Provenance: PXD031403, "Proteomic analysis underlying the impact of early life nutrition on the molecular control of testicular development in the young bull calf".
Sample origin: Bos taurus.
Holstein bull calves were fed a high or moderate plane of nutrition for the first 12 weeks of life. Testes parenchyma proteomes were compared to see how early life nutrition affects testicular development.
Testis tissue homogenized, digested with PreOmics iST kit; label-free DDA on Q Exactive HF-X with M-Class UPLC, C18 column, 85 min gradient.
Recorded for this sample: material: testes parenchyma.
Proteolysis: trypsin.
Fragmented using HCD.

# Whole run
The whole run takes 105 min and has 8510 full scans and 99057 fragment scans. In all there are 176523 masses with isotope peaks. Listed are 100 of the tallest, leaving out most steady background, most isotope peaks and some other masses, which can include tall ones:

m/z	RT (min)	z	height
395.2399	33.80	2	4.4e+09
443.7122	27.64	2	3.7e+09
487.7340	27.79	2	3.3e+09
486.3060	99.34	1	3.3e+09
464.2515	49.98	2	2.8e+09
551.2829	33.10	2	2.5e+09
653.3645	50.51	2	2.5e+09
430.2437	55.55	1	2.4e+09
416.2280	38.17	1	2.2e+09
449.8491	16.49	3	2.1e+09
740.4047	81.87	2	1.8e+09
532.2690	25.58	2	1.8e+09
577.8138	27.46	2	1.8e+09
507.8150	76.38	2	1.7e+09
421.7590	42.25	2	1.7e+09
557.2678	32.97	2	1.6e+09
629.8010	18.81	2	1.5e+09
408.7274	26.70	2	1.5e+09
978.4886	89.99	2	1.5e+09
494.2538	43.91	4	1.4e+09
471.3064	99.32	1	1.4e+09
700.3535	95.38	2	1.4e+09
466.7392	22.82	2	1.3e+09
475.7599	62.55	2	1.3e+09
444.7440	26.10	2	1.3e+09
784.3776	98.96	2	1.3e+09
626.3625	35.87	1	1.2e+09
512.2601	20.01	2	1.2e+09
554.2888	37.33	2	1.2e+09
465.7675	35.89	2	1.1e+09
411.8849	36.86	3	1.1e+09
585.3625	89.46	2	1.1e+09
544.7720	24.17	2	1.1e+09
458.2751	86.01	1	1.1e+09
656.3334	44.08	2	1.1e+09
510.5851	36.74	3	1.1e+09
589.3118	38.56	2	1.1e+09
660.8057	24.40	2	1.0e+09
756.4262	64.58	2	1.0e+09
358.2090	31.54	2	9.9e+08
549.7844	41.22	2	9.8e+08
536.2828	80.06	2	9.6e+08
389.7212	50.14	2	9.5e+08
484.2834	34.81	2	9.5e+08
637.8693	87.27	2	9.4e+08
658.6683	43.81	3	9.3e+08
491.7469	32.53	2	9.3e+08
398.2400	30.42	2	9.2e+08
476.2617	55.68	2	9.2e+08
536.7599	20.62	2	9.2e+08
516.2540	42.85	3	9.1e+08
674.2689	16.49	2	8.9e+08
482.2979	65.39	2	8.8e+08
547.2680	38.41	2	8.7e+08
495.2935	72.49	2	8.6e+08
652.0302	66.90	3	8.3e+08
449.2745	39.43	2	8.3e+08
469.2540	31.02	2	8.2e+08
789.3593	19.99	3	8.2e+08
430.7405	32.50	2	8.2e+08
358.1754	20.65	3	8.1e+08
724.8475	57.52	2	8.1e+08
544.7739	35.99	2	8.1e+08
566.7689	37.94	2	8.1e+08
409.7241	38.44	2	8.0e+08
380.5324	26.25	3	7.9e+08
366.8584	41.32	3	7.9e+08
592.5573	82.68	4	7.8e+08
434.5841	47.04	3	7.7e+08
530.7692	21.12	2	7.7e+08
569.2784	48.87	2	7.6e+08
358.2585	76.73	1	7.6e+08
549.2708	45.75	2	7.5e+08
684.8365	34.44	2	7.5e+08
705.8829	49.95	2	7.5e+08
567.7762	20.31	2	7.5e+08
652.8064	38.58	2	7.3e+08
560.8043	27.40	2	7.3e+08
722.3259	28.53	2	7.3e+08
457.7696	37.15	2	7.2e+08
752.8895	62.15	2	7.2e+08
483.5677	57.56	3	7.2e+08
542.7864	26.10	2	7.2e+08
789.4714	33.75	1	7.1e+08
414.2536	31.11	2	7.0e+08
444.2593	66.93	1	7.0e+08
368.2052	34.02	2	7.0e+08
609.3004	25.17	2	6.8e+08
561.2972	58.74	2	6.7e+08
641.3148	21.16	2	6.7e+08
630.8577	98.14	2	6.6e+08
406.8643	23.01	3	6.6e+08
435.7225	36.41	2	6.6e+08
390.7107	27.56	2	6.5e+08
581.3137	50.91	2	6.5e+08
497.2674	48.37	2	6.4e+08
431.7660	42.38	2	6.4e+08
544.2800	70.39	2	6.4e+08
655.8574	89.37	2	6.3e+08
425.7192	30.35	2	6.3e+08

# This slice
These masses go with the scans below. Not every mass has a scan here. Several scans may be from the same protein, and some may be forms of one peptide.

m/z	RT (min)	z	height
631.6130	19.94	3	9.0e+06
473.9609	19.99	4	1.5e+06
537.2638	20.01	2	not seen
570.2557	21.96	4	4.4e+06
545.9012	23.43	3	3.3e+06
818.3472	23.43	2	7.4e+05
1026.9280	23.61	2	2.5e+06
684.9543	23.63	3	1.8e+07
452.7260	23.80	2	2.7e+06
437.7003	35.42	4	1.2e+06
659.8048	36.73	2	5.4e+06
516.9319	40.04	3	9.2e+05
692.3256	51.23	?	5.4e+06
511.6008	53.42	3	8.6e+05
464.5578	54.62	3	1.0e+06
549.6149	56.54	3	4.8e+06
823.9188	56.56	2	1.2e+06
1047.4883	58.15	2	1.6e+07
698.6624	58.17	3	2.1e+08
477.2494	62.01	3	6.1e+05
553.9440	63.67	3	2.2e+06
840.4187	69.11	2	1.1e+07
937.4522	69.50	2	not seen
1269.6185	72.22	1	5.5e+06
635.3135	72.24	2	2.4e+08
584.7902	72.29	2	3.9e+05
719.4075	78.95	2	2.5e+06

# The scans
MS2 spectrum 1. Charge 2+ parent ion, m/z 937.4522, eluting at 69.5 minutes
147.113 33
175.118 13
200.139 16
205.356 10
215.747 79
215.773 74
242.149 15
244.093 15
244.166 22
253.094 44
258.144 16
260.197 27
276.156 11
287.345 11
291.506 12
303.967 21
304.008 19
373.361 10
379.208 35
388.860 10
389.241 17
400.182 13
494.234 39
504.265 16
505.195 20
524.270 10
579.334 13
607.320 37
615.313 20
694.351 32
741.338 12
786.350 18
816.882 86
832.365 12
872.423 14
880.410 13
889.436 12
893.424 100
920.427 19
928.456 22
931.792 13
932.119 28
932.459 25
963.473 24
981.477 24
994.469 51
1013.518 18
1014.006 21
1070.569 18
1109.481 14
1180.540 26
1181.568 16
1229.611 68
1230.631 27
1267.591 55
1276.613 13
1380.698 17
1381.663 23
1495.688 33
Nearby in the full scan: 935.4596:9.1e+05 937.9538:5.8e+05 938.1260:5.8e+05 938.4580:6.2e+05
Best match: LQHDLSWTPYEDIEK (near certain)
Ion assignments:
- y1+, 147.113
- b2+, 242.149
- int. HD, 253.094
- y2-H2O+, 258.144
- y2+, 276.156
- b3+, 379.208
- y3+, 389.241
- b4+, 494.234
- y4+, 504.265
- int. PYED, 505.195
- b5+, 607.320
- b6+, 694.351
- y13++, 816.882
- y7+, 893.424
- prec-H2O++, 928.456
- b8-H2O+, 963.473
- b8+, 981.477
- y8+, 994.469
- y9+, 1180.540
- y10+, 1267.591
- y12+, 1495.688

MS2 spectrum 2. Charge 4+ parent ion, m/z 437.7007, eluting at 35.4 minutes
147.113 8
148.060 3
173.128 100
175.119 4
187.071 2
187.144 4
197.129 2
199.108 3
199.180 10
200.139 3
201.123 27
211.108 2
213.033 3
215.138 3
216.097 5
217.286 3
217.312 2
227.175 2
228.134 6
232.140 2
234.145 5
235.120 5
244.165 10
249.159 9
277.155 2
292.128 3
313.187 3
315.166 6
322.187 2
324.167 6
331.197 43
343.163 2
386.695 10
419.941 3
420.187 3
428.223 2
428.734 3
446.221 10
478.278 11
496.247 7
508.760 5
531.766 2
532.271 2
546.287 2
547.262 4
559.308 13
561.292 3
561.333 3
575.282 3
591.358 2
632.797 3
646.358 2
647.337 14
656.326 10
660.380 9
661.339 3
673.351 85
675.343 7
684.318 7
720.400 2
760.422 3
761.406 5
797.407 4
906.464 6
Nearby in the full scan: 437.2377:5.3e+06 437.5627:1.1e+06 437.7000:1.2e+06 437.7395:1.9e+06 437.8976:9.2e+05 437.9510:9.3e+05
Best match: APEDADSAGHLHWEGR (very likely)
Ion assignments:
- y1+, 175.119
- y2+, 232.140
- y15++++, 419.941
- y15++++ isotope, 420.187
- y8++, 496.247
- y9++, 531.766
- y9++ isotope, 532.271
- y4+, 547.262
- y10++, 575.282
- y11++, 632.797
- y5+, 684.318
- y6+, 797.407
Probably co-isolated: SLNLDPSK/2 at m/z 437.24, with y1+ 147.113, b2+ 201.123, y2+ 234.145, b3+ 315.166, y3+ 331.197, y5+ 559.308, y6+ 673.351

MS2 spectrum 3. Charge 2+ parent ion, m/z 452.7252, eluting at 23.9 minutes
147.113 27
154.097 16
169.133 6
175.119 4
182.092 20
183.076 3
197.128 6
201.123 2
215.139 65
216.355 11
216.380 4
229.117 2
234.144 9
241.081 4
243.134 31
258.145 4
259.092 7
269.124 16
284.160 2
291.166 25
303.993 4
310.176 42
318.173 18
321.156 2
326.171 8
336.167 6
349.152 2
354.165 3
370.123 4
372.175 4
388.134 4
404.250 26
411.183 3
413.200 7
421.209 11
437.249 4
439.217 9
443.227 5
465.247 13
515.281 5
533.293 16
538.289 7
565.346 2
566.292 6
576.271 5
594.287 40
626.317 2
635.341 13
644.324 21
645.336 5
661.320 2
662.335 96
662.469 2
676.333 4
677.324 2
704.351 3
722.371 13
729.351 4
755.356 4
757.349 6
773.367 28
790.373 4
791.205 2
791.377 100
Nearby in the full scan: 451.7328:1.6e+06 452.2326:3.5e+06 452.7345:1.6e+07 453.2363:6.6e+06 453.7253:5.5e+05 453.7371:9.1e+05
Best match: [-17.0265]-QASPVEYK (near certain)
Ion assignments:
- y1+, 147.113
- b2+, 183.076
- y2+, 310.176
- y5++, 318.173
- b4-H2O+, 349.152
- y3-H2O+, 421.209
- y3+, 439.217
- y4+, 538.289
- y5+, 635.341
- y6+, 722.371

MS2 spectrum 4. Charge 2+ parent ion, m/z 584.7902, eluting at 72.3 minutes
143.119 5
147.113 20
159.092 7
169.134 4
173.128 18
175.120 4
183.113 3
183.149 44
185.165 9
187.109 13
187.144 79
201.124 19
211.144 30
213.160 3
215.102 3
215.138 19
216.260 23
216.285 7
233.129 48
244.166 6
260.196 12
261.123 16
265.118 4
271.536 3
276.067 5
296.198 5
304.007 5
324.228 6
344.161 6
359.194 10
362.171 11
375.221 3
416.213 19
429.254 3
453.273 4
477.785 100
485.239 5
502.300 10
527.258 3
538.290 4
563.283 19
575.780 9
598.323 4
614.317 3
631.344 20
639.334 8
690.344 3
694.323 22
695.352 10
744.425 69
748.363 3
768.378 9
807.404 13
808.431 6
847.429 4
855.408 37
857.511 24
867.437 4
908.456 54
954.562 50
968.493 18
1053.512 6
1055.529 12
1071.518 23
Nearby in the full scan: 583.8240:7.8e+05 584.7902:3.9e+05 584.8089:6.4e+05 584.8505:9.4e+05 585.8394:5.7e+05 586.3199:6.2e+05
Best match: PYTIMFGPDK (near certain)
Ion assignments:
- y1+, 147.113
- a2+, 233.129
- b2+, 261.123
- b3-H2O+, 344.161
- y3+, 359.194
- b3+, 362.171
- y4+, 416.213
- y9-H2O++, 527.258
- y5+, 563.283
- prec-H2O++, 575.780
- y6+, 694.323
- y7+, 807.404
- y8+, 908.456
- y9-H2O+, 1053.512
- y9+, 1071.518

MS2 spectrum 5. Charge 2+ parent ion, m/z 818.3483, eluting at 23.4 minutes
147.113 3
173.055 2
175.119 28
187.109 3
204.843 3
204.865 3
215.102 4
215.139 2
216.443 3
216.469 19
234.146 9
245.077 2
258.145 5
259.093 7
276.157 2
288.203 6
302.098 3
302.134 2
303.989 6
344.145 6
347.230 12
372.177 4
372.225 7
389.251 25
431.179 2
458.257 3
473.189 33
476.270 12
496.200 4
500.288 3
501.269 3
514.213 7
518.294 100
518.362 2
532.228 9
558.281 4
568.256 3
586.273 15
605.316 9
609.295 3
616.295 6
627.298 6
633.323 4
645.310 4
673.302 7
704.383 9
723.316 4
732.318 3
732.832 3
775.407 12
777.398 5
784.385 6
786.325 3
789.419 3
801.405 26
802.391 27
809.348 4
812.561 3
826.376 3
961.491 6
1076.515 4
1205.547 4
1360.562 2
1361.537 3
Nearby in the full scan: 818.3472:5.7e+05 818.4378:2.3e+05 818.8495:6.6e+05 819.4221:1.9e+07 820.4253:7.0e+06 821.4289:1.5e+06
Best match: GDEEEDGEEKLEEK (very likely)
Ion assignments:
- y1+, 147.113
- b2+, 173.055
- y2-H2O+, 258.145
- y2+, 276.157
- b3+, 302.098
- y12-H2O++, 723.316
- y12++, 732.318
- y6+, 775.407
- prec-H2O++, 809.348
- y8+, 961.491
- y9+, 1076.515
- y10+, 1205.547
- b12+, 1360.562

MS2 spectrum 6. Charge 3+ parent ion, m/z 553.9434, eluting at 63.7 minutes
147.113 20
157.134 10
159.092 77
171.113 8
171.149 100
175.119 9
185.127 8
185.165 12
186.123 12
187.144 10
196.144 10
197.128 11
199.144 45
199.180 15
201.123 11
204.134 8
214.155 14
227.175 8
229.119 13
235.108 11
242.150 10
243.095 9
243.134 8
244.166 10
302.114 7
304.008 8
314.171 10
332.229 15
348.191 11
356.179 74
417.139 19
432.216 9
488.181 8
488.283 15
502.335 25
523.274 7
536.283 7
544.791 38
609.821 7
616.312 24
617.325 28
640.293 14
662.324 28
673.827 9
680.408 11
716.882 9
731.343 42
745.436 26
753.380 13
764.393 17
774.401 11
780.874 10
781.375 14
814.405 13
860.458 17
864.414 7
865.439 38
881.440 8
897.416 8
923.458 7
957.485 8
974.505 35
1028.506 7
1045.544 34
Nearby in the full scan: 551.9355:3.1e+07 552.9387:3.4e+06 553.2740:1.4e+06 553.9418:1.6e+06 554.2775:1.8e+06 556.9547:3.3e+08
Best match: VVDDWANDGWGLKK[+57.0215] (long shot); VVDDWANDGWGLK[+57.0215]K (long shot)
Ion assignments for the first candidate:
- immonium W, 159.092
- int. GL, 171.113
- a2+, 171.149
- y1-H2O+, 186.123
- b2+, 199.144
- y1+, 204.134
- int. DW, 302.114
- b3+, 314.171
- y2+, 332.229
- int. DDW, 417.139
- int. DDWA, 488.181
- y4+, 502.335
- y9++, 523.274
- y10++, 616.312
- y11++, 673.827
- y12++, 731.343
- y6+, 745.436
- y13++, 780.874
- y13++ isotope, 781.375
- y7+, 860.458
- y8-NH3+, 957.485
- y8+, 974.505
- y9-NH3+, 1028.506
- y9+, 1045.544

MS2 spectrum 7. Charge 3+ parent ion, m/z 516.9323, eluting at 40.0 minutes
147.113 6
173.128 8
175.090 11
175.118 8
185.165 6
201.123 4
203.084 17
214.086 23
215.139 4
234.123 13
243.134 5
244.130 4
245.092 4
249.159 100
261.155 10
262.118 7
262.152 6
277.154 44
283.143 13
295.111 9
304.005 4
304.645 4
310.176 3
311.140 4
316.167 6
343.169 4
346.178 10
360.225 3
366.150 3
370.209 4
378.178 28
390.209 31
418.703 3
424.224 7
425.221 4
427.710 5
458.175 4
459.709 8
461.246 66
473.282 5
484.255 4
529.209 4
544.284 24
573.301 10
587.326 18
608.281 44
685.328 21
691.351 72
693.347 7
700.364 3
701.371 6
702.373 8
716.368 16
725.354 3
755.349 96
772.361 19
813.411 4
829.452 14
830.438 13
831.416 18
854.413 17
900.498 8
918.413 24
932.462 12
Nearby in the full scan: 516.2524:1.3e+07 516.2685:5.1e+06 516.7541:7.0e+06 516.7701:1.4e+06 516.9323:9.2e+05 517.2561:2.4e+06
Best match: VLEM[+15.9949]EGKDEELIK (likely)
Ion assignments:
- y1+, 147.113
- a2+, 185.165
- b8++, 459.709
- y12-H2O++, 716.368
- y12++, 725.354
- b8+, 918.413
Probably co-isolated: IYFM[+15.9949]AGASR/2 at m/z 516.25, with y1+ 175.118, y2+ 262.152, b2+ 277.154, y4+ 390.209, b3+ 424.224, y5+ 461.246, y6+ 608.281, y7+ 755.349

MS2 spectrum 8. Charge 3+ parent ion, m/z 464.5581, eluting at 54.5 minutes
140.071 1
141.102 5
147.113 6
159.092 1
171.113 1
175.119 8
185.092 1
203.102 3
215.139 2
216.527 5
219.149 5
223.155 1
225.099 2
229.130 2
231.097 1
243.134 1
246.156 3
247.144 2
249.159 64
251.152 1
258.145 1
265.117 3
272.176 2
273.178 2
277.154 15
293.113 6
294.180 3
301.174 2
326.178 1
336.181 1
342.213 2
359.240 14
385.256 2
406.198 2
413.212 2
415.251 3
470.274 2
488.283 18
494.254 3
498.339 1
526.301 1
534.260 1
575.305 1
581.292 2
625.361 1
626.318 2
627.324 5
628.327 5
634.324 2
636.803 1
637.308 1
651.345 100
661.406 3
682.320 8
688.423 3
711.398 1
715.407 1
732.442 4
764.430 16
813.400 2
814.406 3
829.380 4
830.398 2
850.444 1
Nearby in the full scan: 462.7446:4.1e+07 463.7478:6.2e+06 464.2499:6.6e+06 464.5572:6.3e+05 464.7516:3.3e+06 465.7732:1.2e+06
Best match: TESSHEQWLFK (very likely)
Ion assignments:
- y1+, 147.113
- immonium W, 159.092
- a2+, 203.102
- b2+, 231.097
- y2-NH3+, 277.154
- y2+, 294.180
- y7++, 494.254
- y9++, 581.292
- y10-H2O++, 636.803
- y10-H2O++ isotope, 637.308
- y6+, 850.444
Probably co-isolated: YLYEIAR/2 at m/z 464.25, with y1+ 175.119, y2+ 246.156, y3+ 359.240, y4+ 488.283, y5+ 651.345, y6+ 764.430

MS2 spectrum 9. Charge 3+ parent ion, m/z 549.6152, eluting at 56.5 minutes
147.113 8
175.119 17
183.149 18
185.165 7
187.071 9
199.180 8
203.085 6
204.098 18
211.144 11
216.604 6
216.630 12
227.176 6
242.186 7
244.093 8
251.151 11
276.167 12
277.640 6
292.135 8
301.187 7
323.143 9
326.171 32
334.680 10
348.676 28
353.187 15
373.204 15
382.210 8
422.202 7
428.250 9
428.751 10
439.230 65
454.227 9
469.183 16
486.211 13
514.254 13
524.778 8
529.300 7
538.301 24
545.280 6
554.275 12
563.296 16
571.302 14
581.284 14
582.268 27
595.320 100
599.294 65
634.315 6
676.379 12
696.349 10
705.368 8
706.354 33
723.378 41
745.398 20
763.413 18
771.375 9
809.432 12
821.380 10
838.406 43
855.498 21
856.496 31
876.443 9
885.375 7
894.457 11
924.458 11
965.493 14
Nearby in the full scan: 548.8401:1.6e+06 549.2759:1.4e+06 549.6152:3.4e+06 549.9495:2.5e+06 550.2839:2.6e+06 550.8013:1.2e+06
Best match: QGHYLPLDQGVYTR (near certain)
Ion assignments:
- y1+, 175.119
- int. LP-CO, 183.149
- int. LP, 211.144
- int. DQ, 244.093
- y2+, 276.167
- b3+, 323.143
- int. PLD, 326.171
- b6++, 348.676
- y6-H2O++, 353.187
- y3-NH3+, 422.202
- y3+, 439.230
- int. PLDQ, 454.227
- b4-NH3+, 469.183
- b4+, 486.211
- y9++, 524.778
- y4+, 538.301
- a5+, 571.302
- b5-H2O+, 581.284
- b5-NH3+, 582.268
- y5+, 595.320
- b5+, 599.294
- b6+, 696.349
- y6-H2O+, 705.368
- y6-NH3+, 706.354
- y6+, 723.378
- b7+, 809.432
- y7-NH3+, 821.380
- y7+, 838.406
- b8+, 924.458

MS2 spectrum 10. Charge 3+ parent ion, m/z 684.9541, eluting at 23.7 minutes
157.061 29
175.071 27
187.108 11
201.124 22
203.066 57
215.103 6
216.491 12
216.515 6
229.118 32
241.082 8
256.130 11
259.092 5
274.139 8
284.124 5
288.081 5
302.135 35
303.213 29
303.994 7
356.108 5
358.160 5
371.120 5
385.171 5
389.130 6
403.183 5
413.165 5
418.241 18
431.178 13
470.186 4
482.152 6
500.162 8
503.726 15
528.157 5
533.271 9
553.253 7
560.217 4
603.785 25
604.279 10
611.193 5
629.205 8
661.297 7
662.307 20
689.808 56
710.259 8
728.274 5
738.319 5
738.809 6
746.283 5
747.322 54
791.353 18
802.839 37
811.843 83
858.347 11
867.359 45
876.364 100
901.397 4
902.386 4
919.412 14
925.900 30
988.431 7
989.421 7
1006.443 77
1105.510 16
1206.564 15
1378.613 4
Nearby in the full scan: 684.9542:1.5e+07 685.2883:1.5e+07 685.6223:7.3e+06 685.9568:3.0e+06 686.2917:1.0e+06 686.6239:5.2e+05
Best match: SDVEEDGDTVSQEEDDRK (near certain)
Ion assignments:
- a2+, 175.071
- int. VS, 187.108
- int. TV, 201.124
- b2+, 203.066
- int. DV, 215.103
- int. VE, 229.118
- int. EE-H2O, 241.082
- int. EE, 259.092
- a3+, 274.139
- b3-H2O+, 284.124
- int. DGD, 288.081
- b3+, 302.135
- y2+, 303.213
- int. VEE, 358.160
- int. DGDT, 389.130
- a4+, 403.183
- b4-H2O+, 413.165
- y3+, 418.241
- b4+, 431.178
- y8++, 503.726
- y4+, 533.271
- b5+, 560.217
- y10++, 603.785
- y11++, 661.297
- y5+, 662.307
- y12++, 689.808
- y13-H2O++, 738.319
- y13-NH3++, 738.809
- y13++, 747.322
- y6+, 791.353
- y14-H2O++, 802.839
- y14++, 811.843
- y15-H2O++, 867.359
- y15++, 876.364
- y7-H2O+, 901.397
- y7-NH3+, 902.386
- y7+, 919.412
- y16++, 925.900
- y8-H2O+, 988.431
- y8-NH3+, 989.421
- y8+, 1006.443
- y9+, 1105.510
- y10+, 1206.564
- y12+, 1378.613

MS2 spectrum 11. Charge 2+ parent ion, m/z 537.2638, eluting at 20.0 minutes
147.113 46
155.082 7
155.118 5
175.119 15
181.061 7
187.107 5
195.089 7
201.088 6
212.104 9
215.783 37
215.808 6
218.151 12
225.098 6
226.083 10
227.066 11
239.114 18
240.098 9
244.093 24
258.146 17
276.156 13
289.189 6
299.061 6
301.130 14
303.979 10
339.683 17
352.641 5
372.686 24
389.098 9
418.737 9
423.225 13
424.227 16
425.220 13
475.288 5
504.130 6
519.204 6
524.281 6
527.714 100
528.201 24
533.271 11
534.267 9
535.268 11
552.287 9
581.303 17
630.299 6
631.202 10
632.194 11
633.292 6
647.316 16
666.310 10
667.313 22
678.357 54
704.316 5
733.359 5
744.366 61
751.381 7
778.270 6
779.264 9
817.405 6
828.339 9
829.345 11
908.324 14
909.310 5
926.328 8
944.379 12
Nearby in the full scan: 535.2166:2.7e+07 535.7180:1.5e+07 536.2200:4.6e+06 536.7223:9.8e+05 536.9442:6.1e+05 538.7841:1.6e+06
Best match: no confident match

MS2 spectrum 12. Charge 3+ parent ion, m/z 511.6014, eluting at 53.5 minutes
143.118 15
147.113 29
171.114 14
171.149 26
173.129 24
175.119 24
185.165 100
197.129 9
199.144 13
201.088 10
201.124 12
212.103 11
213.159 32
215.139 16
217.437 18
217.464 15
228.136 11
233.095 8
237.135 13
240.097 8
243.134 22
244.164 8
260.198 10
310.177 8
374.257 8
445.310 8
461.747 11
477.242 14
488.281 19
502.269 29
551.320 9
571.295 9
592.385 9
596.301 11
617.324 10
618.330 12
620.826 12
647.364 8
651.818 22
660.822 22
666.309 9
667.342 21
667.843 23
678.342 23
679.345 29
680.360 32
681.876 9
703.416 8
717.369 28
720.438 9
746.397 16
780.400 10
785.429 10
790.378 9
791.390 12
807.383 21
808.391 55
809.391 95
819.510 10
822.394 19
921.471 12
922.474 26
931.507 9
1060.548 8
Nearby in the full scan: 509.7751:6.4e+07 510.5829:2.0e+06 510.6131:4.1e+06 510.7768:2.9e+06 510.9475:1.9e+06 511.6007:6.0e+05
Best match: VLEMEGKDEELIK (near certain)
Ion assignments:
- y1+, 147.113
- a2+, 185.165
- b2+, 213.159
- y2+, 260.198
- y10++, 596.301
- y11-H2O++, 651.818
- y11++, 660.822
- y12++, 717.369
- y6+, 746.397
- y8+, 931.507
- y9+, 1060.548

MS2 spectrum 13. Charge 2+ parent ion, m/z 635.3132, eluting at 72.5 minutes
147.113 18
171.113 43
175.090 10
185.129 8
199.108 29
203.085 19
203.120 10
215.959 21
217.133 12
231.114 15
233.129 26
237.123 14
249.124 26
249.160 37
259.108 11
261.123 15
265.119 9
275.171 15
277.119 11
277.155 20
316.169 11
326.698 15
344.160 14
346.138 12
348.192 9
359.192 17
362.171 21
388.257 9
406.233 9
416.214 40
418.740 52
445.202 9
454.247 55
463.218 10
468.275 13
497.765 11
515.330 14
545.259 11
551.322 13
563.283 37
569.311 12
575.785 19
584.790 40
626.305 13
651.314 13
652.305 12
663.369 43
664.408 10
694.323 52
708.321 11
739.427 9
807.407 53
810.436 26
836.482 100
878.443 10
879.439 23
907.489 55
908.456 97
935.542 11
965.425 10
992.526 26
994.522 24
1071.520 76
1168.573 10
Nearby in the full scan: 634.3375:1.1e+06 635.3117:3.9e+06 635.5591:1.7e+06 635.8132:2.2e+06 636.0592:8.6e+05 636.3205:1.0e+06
Relative to scan 4, the neutral mass is about 101.05 Da heavier. Shared peaks include that scan's y1+, y3+, y4+, y5+, y6+, y7+, y8+ and y9+. Moved by the same mass: scan 4's b2+ to 362.171 (b3+ here), b3+ to 463.218 (b4+ here).
Best match: TPYTIMFGPDK (near certain)
Ion assignments:
- y1+, 147.113
- a2+, 171.113
- b2+, 199.108
- b3-H2O+, 344.160
- y3+, 359.192
- b3+, 362.171
- y4+, 416.214
- b4+, 463.218
- y5+, 563.283
- y10-H2O++, 575.785
- y10++, 584.790
- prec-H2O++, 626.305
- y6+, 694.323
- y7+, 807.407
- y8+, 908.456
- y9+, 1071.520
- y10+, 1168.573
Probably co-isolated: EFSPFGSITSAK/2 at m/z 635.82, with b2+ 277.119, y4+ 406.233, y7+ 663.369, y8+ 810.436, y9+ 907.489, y10+ 994.522

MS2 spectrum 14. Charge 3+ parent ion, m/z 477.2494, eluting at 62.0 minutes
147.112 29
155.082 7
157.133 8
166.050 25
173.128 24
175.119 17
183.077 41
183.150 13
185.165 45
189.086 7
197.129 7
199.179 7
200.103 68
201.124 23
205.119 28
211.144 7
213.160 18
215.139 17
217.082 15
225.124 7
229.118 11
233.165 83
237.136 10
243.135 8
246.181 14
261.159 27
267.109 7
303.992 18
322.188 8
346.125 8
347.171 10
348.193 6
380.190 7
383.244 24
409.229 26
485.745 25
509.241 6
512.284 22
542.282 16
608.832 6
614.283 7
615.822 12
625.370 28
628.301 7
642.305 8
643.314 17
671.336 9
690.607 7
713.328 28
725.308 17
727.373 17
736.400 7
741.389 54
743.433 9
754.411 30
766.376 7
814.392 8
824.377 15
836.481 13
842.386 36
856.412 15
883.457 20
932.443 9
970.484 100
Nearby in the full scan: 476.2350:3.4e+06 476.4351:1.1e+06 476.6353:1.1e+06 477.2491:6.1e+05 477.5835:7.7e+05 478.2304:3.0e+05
Best match: AQFLSEELEHVK (near certain)
Ion assignments:
- y1+, 147.112
- b2-NH3+, 183.077
- b2+, 200.103
- y2+, 246.181
- int. SEE, 346.125
- b3+, 347.171
- int. FLS, 348.193
- int. LEH, 380.190
- y3+, 383.244
- y8++, 485.745
- y4+, 512.284
- y9++, 542.282
- y10++, 615.822
- y5+, 625.370
- y11-NH3++, 671.336
- y6-H2O+, 736.400
- y6+, 754.411
- y7+, 883.457
- y8+, 970.484

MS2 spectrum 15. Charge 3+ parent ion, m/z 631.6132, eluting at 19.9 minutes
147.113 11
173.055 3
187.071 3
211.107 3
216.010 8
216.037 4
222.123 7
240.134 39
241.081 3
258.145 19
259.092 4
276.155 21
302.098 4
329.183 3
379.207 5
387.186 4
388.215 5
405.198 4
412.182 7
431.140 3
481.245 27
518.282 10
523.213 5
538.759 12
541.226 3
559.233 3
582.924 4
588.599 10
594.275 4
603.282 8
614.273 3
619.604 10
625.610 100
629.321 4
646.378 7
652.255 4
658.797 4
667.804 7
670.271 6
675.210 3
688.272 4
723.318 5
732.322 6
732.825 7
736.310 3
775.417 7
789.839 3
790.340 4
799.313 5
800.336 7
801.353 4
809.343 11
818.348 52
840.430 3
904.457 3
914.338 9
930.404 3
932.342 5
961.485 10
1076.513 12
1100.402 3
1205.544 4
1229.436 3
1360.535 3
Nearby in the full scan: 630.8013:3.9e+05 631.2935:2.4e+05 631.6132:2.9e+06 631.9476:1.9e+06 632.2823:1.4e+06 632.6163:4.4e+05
Compared with scan 5, the neutral mass is about 257.14 Da heavier. The peaks in common include scan 5's y1+, y2+, y6+, y8+, y9+, y10+ and y12++. Moved by the same mass: scan 5's b3+ to 559.233 (b5+ here).
Best match: EKGDEEEDGEEKLEEK (near certain)
Ion assignments:
- y1+, 147.113
- int. GD, 173.055
- int. GE, 187.071
- b2-H2O+, 240.134
- int. EE-H2O, 241.081
- b2+, 258.145
- int. EE, 259.092
- y2+, 276.155
- int. GDE, 302.098
- y6-H2O++, 379.207
- y3-H2O+, 387.186
- y6++, 388.215
- y3+, 405.198
- b4-H2O+, 412.182
- int. GDEE, 431.140
- y8++, 481.245
- y4+, 518.282
- y9++, 538.759
- b5-H2O+, 541.226
- b5+, 559.233
- y15+++, 588.599
- y10-H2O++, 594.275
- y10++, 603.282
- prec-H2O+++, 625.610
- y5+, 646.378
- y11-H2O++, 658.797
- y11++, 667.804
- b6-H2O+, 670.271
- b6+, 688.272
- y12-H2O++, 723.318
- y12++, 732.322
- y12++ isotope, 732.825
- b13-NH3++, 736.310
- y6+, 775.417
- y13++, 789.839
- y13++ isotope, 790.340
- b7-H2O+, 799.313
- b14-H2O++, 800.336
- b14++, 809.343
- y14++, 818.348
- y7+, 904.457
- b8-H2O+, 914.338
- b8+, 932.342
- y8+, 961.485
- y9+, 1076.513
- b10-H2O+, 1100.402
- y10+, 1205.544
- b11-H2O+, 1229.436

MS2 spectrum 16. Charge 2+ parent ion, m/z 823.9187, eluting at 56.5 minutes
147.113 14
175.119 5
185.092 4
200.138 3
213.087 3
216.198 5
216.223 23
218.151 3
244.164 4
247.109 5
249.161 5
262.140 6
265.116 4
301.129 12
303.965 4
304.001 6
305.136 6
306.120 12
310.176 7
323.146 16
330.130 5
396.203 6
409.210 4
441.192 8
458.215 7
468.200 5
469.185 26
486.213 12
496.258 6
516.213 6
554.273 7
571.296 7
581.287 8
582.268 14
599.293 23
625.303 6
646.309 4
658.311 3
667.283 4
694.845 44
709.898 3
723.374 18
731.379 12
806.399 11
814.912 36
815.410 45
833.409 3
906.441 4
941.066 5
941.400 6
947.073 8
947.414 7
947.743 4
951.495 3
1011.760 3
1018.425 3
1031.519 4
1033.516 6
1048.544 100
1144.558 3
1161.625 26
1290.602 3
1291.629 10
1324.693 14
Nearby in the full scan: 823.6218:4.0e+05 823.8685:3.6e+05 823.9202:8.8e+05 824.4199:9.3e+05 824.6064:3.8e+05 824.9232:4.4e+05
The same neutral mass as scan 9, at another charge and at about the same time. The peaks in common include that scan's b3+, b4+, b5+, y1+ and y6+.
Best match: QGHYLPLDQGVYTR (near certain)
Ion assignments:
- y1+, 175.119
- int. YT-H2O, 247.109
- int. YT, 265.116
- int. HY, 301.129
- b3-H2O+, 305.136
- b3-NH3+, 306.120
- b3+, 323.146
- a4+, 458.215
- b4-H2O+, 468.200
- b4-NH3+, 469.185
- b4+, 486.213
- a5+, 571.296
- b5-H2O+, 581.287
- b5-NH3+, 582.268
- b5+, 599.293
- y6+, 723.374
- y12++, 731.379
- prec-H2O++, 814.912
- prec-NH3++, 815.410
- b8-H2O+, 906.441
- y8+, 951.495
- y9-NH3+, 1031.519
- y9+, 1048.544
- y10+, 1161.625
- y11+, 1324.693

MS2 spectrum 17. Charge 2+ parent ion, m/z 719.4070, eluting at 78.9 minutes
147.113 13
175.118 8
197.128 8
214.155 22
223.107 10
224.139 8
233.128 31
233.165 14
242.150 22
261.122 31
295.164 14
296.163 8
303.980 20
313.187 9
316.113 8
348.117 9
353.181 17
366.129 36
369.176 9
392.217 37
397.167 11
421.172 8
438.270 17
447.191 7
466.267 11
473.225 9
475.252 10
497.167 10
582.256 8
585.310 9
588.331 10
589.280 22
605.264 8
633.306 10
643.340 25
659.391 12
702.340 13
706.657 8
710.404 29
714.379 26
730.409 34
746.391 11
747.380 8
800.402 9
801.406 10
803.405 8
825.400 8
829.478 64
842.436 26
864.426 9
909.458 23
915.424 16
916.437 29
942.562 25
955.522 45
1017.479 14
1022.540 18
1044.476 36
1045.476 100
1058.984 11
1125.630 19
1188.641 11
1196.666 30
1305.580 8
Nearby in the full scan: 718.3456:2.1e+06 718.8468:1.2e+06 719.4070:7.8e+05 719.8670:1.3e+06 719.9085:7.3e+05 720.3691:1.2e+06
Best match: QLAGILQAPLEER (near certain)
Ion assignments:
- y1+, 175.118
- a2+, 214.155
- b2-H2O+, 224.139
- b2+, 242.150
- b3-NH3+, 296.163
- b3+, 313.187
- b4-NH3+, 353.181
- b5-NH3+, 466.267
- y5+, 643.340
- prec-H2O++, 710.404
- y6+, 714.379
- y7+, 842.436
- y8+, 955.522
- y10+, 1125.630
- y11+, 1196.666
Probably co-isolated: YSDMIVAAIQAEK/2 at m/z 719.86, with y1+ 147.113, b3+ 366.129, y4+ 475.252, b4+ 497.167, y7+ 730.409, y8+ 829.478, y9+ 942.562

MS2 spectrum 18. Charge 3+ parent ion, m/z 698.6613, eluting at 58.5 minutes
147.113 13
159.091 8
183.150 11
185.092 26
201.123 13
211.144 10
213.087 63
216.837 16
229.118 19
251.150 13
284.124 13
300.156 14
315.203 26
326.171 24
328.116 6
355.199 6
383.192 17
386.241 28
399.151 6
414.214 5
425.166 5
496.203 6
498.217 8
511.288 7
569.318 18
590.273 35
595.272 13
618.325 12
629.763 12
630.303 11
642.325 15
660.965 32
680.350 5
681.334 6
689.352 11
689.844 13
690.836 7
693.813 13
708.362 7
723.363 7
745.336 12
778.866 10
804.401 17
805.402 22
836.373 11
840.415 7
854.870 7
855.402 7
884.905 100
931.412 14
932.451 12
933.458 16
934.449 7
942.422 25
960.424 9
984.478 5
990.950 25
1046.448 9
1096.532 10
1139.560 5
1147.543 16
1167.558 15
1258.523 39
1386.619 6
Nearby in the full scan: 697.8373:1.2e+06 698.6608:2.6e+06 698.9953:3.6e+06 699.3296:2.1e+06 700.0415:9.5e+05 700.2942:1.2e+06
Best match: IPDPDAVKPDDWDEDAPAK (near certain)
Ion assignments:
- y1+, 147.113
- immonium W, 159.091
- a2+, 183.150
- int. PD-CO, 185.092
- y2-NH3+, 201.123
- b2+, 211.144
- int. PD, 213.087
- int. PDA, 284.124
- y3+, 315.203
- b3+, 326.171
- int. DPD, 328.116
- int. PDAV, 383.192
- y4+, 386.241
- int. DPDA, 399.151
- int. PDPD, 425.166
- int. PDPDA, 496.203
- int. PDAVK, 511.288
- y16+++, 590.273
- int. PDPDAV, 595.272
- y11++, 629.763
- y6+, 630.303
- y18+++, 660.965
- y12++, 693.813
- b7+, 708.362
- y7+, 745.336
- y14++, 778.866
- y15++, 836.373
- b15++, 854.870
- y16++, 884.905
- y8+, 931.412
- y17++, 942.422
- y18++, 990.950
- y9+, 1046.448
- y11+, 1258.523
- y12+, 1386.619

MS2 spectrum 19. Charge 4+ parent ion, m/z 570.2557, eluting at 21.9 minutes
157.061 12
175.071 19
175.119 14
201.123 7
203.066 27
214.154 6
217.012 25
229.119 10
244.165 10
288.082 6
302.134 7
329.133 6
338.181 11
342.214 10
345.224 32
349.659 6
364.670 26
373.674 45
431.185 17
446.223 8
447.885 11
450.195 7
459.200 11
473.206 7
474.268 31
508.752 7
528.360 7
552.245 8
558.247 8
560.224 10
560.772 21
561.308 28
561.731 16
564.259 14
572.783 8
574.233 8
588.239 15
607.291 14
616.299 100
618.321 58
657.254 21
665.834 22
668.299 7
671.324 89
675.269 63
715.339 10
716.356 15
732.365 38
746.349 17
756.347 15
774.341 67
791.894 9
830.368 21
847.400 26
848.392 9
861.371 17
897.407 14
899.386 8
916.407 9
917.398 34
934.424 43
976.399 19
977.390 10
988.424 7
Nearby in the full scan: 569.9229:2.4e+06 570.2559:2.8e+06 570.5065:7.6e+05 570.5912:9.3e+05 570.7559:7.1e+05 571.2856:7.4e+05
Relative to scan 10, this peptide measures about 225.15 Da heavier. The peaks in common include that scan's b2+, b3+ and b5+. Moved by the same mass, divided by the ion's charge: scan 10's y2+ to 528.360 (y4+ here), y8++ to 616.299 (y10++ here), y10++ to 716.356 (y12++ here).
Best match: SDVEEDGDTVSQEEDDRKPK (near certain)
Ion assignments:
- a2+, 175.071
- b2+, 203.066
- y2+, 244.165
- int. DGD, 288.082
- b3+, 302.134
- y8++, 508.752
- y4+, 528.360
- b5+, 560.224
- y9++, 572.783
- y10-H2O++, 607.291
- y10++, 616.299
- y11++, 665.834
- y12++, 716.356

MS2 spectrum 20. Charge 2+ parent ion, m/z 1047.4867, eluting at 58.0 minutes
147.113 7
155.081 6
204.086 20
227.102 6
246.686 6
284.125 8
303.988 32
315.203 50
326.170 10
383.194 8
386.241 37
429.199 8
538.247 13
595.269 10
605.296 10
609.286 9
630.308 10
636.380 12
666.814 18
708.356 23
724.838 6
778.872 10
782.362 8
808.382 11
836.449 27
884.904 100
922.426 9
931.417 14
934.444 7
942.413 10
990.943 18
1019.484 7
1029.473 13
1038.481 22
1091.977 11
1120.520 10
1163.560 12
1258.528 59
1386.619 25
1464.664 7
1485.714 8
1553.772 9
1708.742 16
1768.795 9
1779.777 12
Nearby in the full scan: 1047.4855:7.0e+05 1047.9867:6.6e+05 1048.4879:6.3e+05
The same neutral mass as scan 18, at another charge. Recurring here: that scan's y6+, y8+, y11+, y12+, y14++, y16++, y17++ and y18++.
Best match: IPDPDAVKPDDWDEDAPAK (near certain)
Ion assignments:
- y1+, 147.113
- int. PDA, 284.125
- y3+, 315.203
- b3+, 326.170
- int. PDAV, 383.194
- y4+, 386.241
- b5+, 538.247
- int. PDPDAV, 595.269
- b6+, 609.286
- y6+, 630.308
- b12-NH3++, 666.814
- b7+, 708.356
- y14++, 778.872
- b8+, 836.449
- y16++, 884.904
- y8+, 931.417
- y17++, 942.413
- y18++, 990.943
- prec-H2O++, 1038.481
- b11+, 1163.560
- y11+, 1258.528
- y12+, 1386.619
- b13+, 1464.664
- b15+, 1708.742
- y16+, 1768.795
- b16+, 1779.777

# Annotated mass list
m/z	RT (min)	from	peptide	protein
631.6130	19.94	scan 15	EKGDEEEDGEEKLEEK	CANX
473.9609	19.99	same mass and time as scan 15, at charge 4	EKGDEEEDGEEKLEEK	CANX
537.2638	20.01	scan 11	unassigned	-
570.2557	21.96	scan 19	SDVEEDGDTVSQEEDDRKPK	CANX
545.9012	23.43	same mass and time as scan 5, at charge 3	GDEEEDGEEKLEEK	CANX
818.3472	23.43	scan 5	GDEEEDGEEKLEEK	CANX
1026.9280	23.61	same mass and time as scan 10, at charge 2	SDVEEDGDTVSQEEDDRK	CANX
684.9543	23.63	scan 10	SDVEEDGDTVSQEEDDRK	CANX
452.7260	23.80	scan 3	[-17.0265]-QASPVEYK	CANX
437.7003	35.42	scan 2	APEDADSAGHLHWEGR	TAP1
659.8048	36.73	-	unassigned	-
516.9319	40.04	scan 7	VLEM[+15.9949]EGKDEELIK (uncertain)	FILIP1L, if the peptide is right
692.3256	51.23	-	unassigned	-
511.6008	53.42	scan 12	VLEMEGKDEELIK	FILIP1L
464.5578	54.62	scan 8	TESSHEQWLFK	FILIP1L
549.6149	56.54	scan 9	QGHYLPLDQGVYTR	SLC27A1
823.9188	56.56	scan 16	QGHYLPLDQGVYTR	SLC27A1
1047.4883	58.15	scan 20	IPDPDAVKPDDWDEDAPAK	CANX
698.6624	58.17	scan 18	IPDPDAVKPDDWDEDAPAK	CANX
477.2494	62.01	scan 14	AQFLSEELEHVK	FILIP1L
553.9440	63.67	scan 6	VVDDWANDGWGLKK[+57.0215] (only a guess)	CANX, if the peptide is right
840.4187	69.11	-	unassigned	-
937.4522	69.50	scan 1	LQHDLSWTPYEDIEK	C3H1orf50
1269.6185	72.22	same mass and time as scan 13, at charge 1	TPYTIMFGPDK	CANX
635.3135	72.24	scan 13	TPYTIMFGPDK	CANX
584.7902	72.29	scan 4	PYTIMFGPDK	CANX
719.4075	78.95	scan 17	QLAGILQAPLEER	VPS36

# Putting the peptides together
- Scans 3, 4, 5, 10, 13, 15, 18, 19 and 20: 8 peptides of Calnexin (CANX, A7Z066). These scans cover residues 184-194, 294-312, 509-516, 537-552 and 555-574 of its 593 residues. Scan 6 may belong here too.
- Scans 8, 12 and 14: 3 peptides of Filamin A interacting protein 1 like (FILIP1L, F1MJB0). These scans cover residues 376-388, 667-678 and 690-700 of its 1183 residues. Scan 7 may belong here too.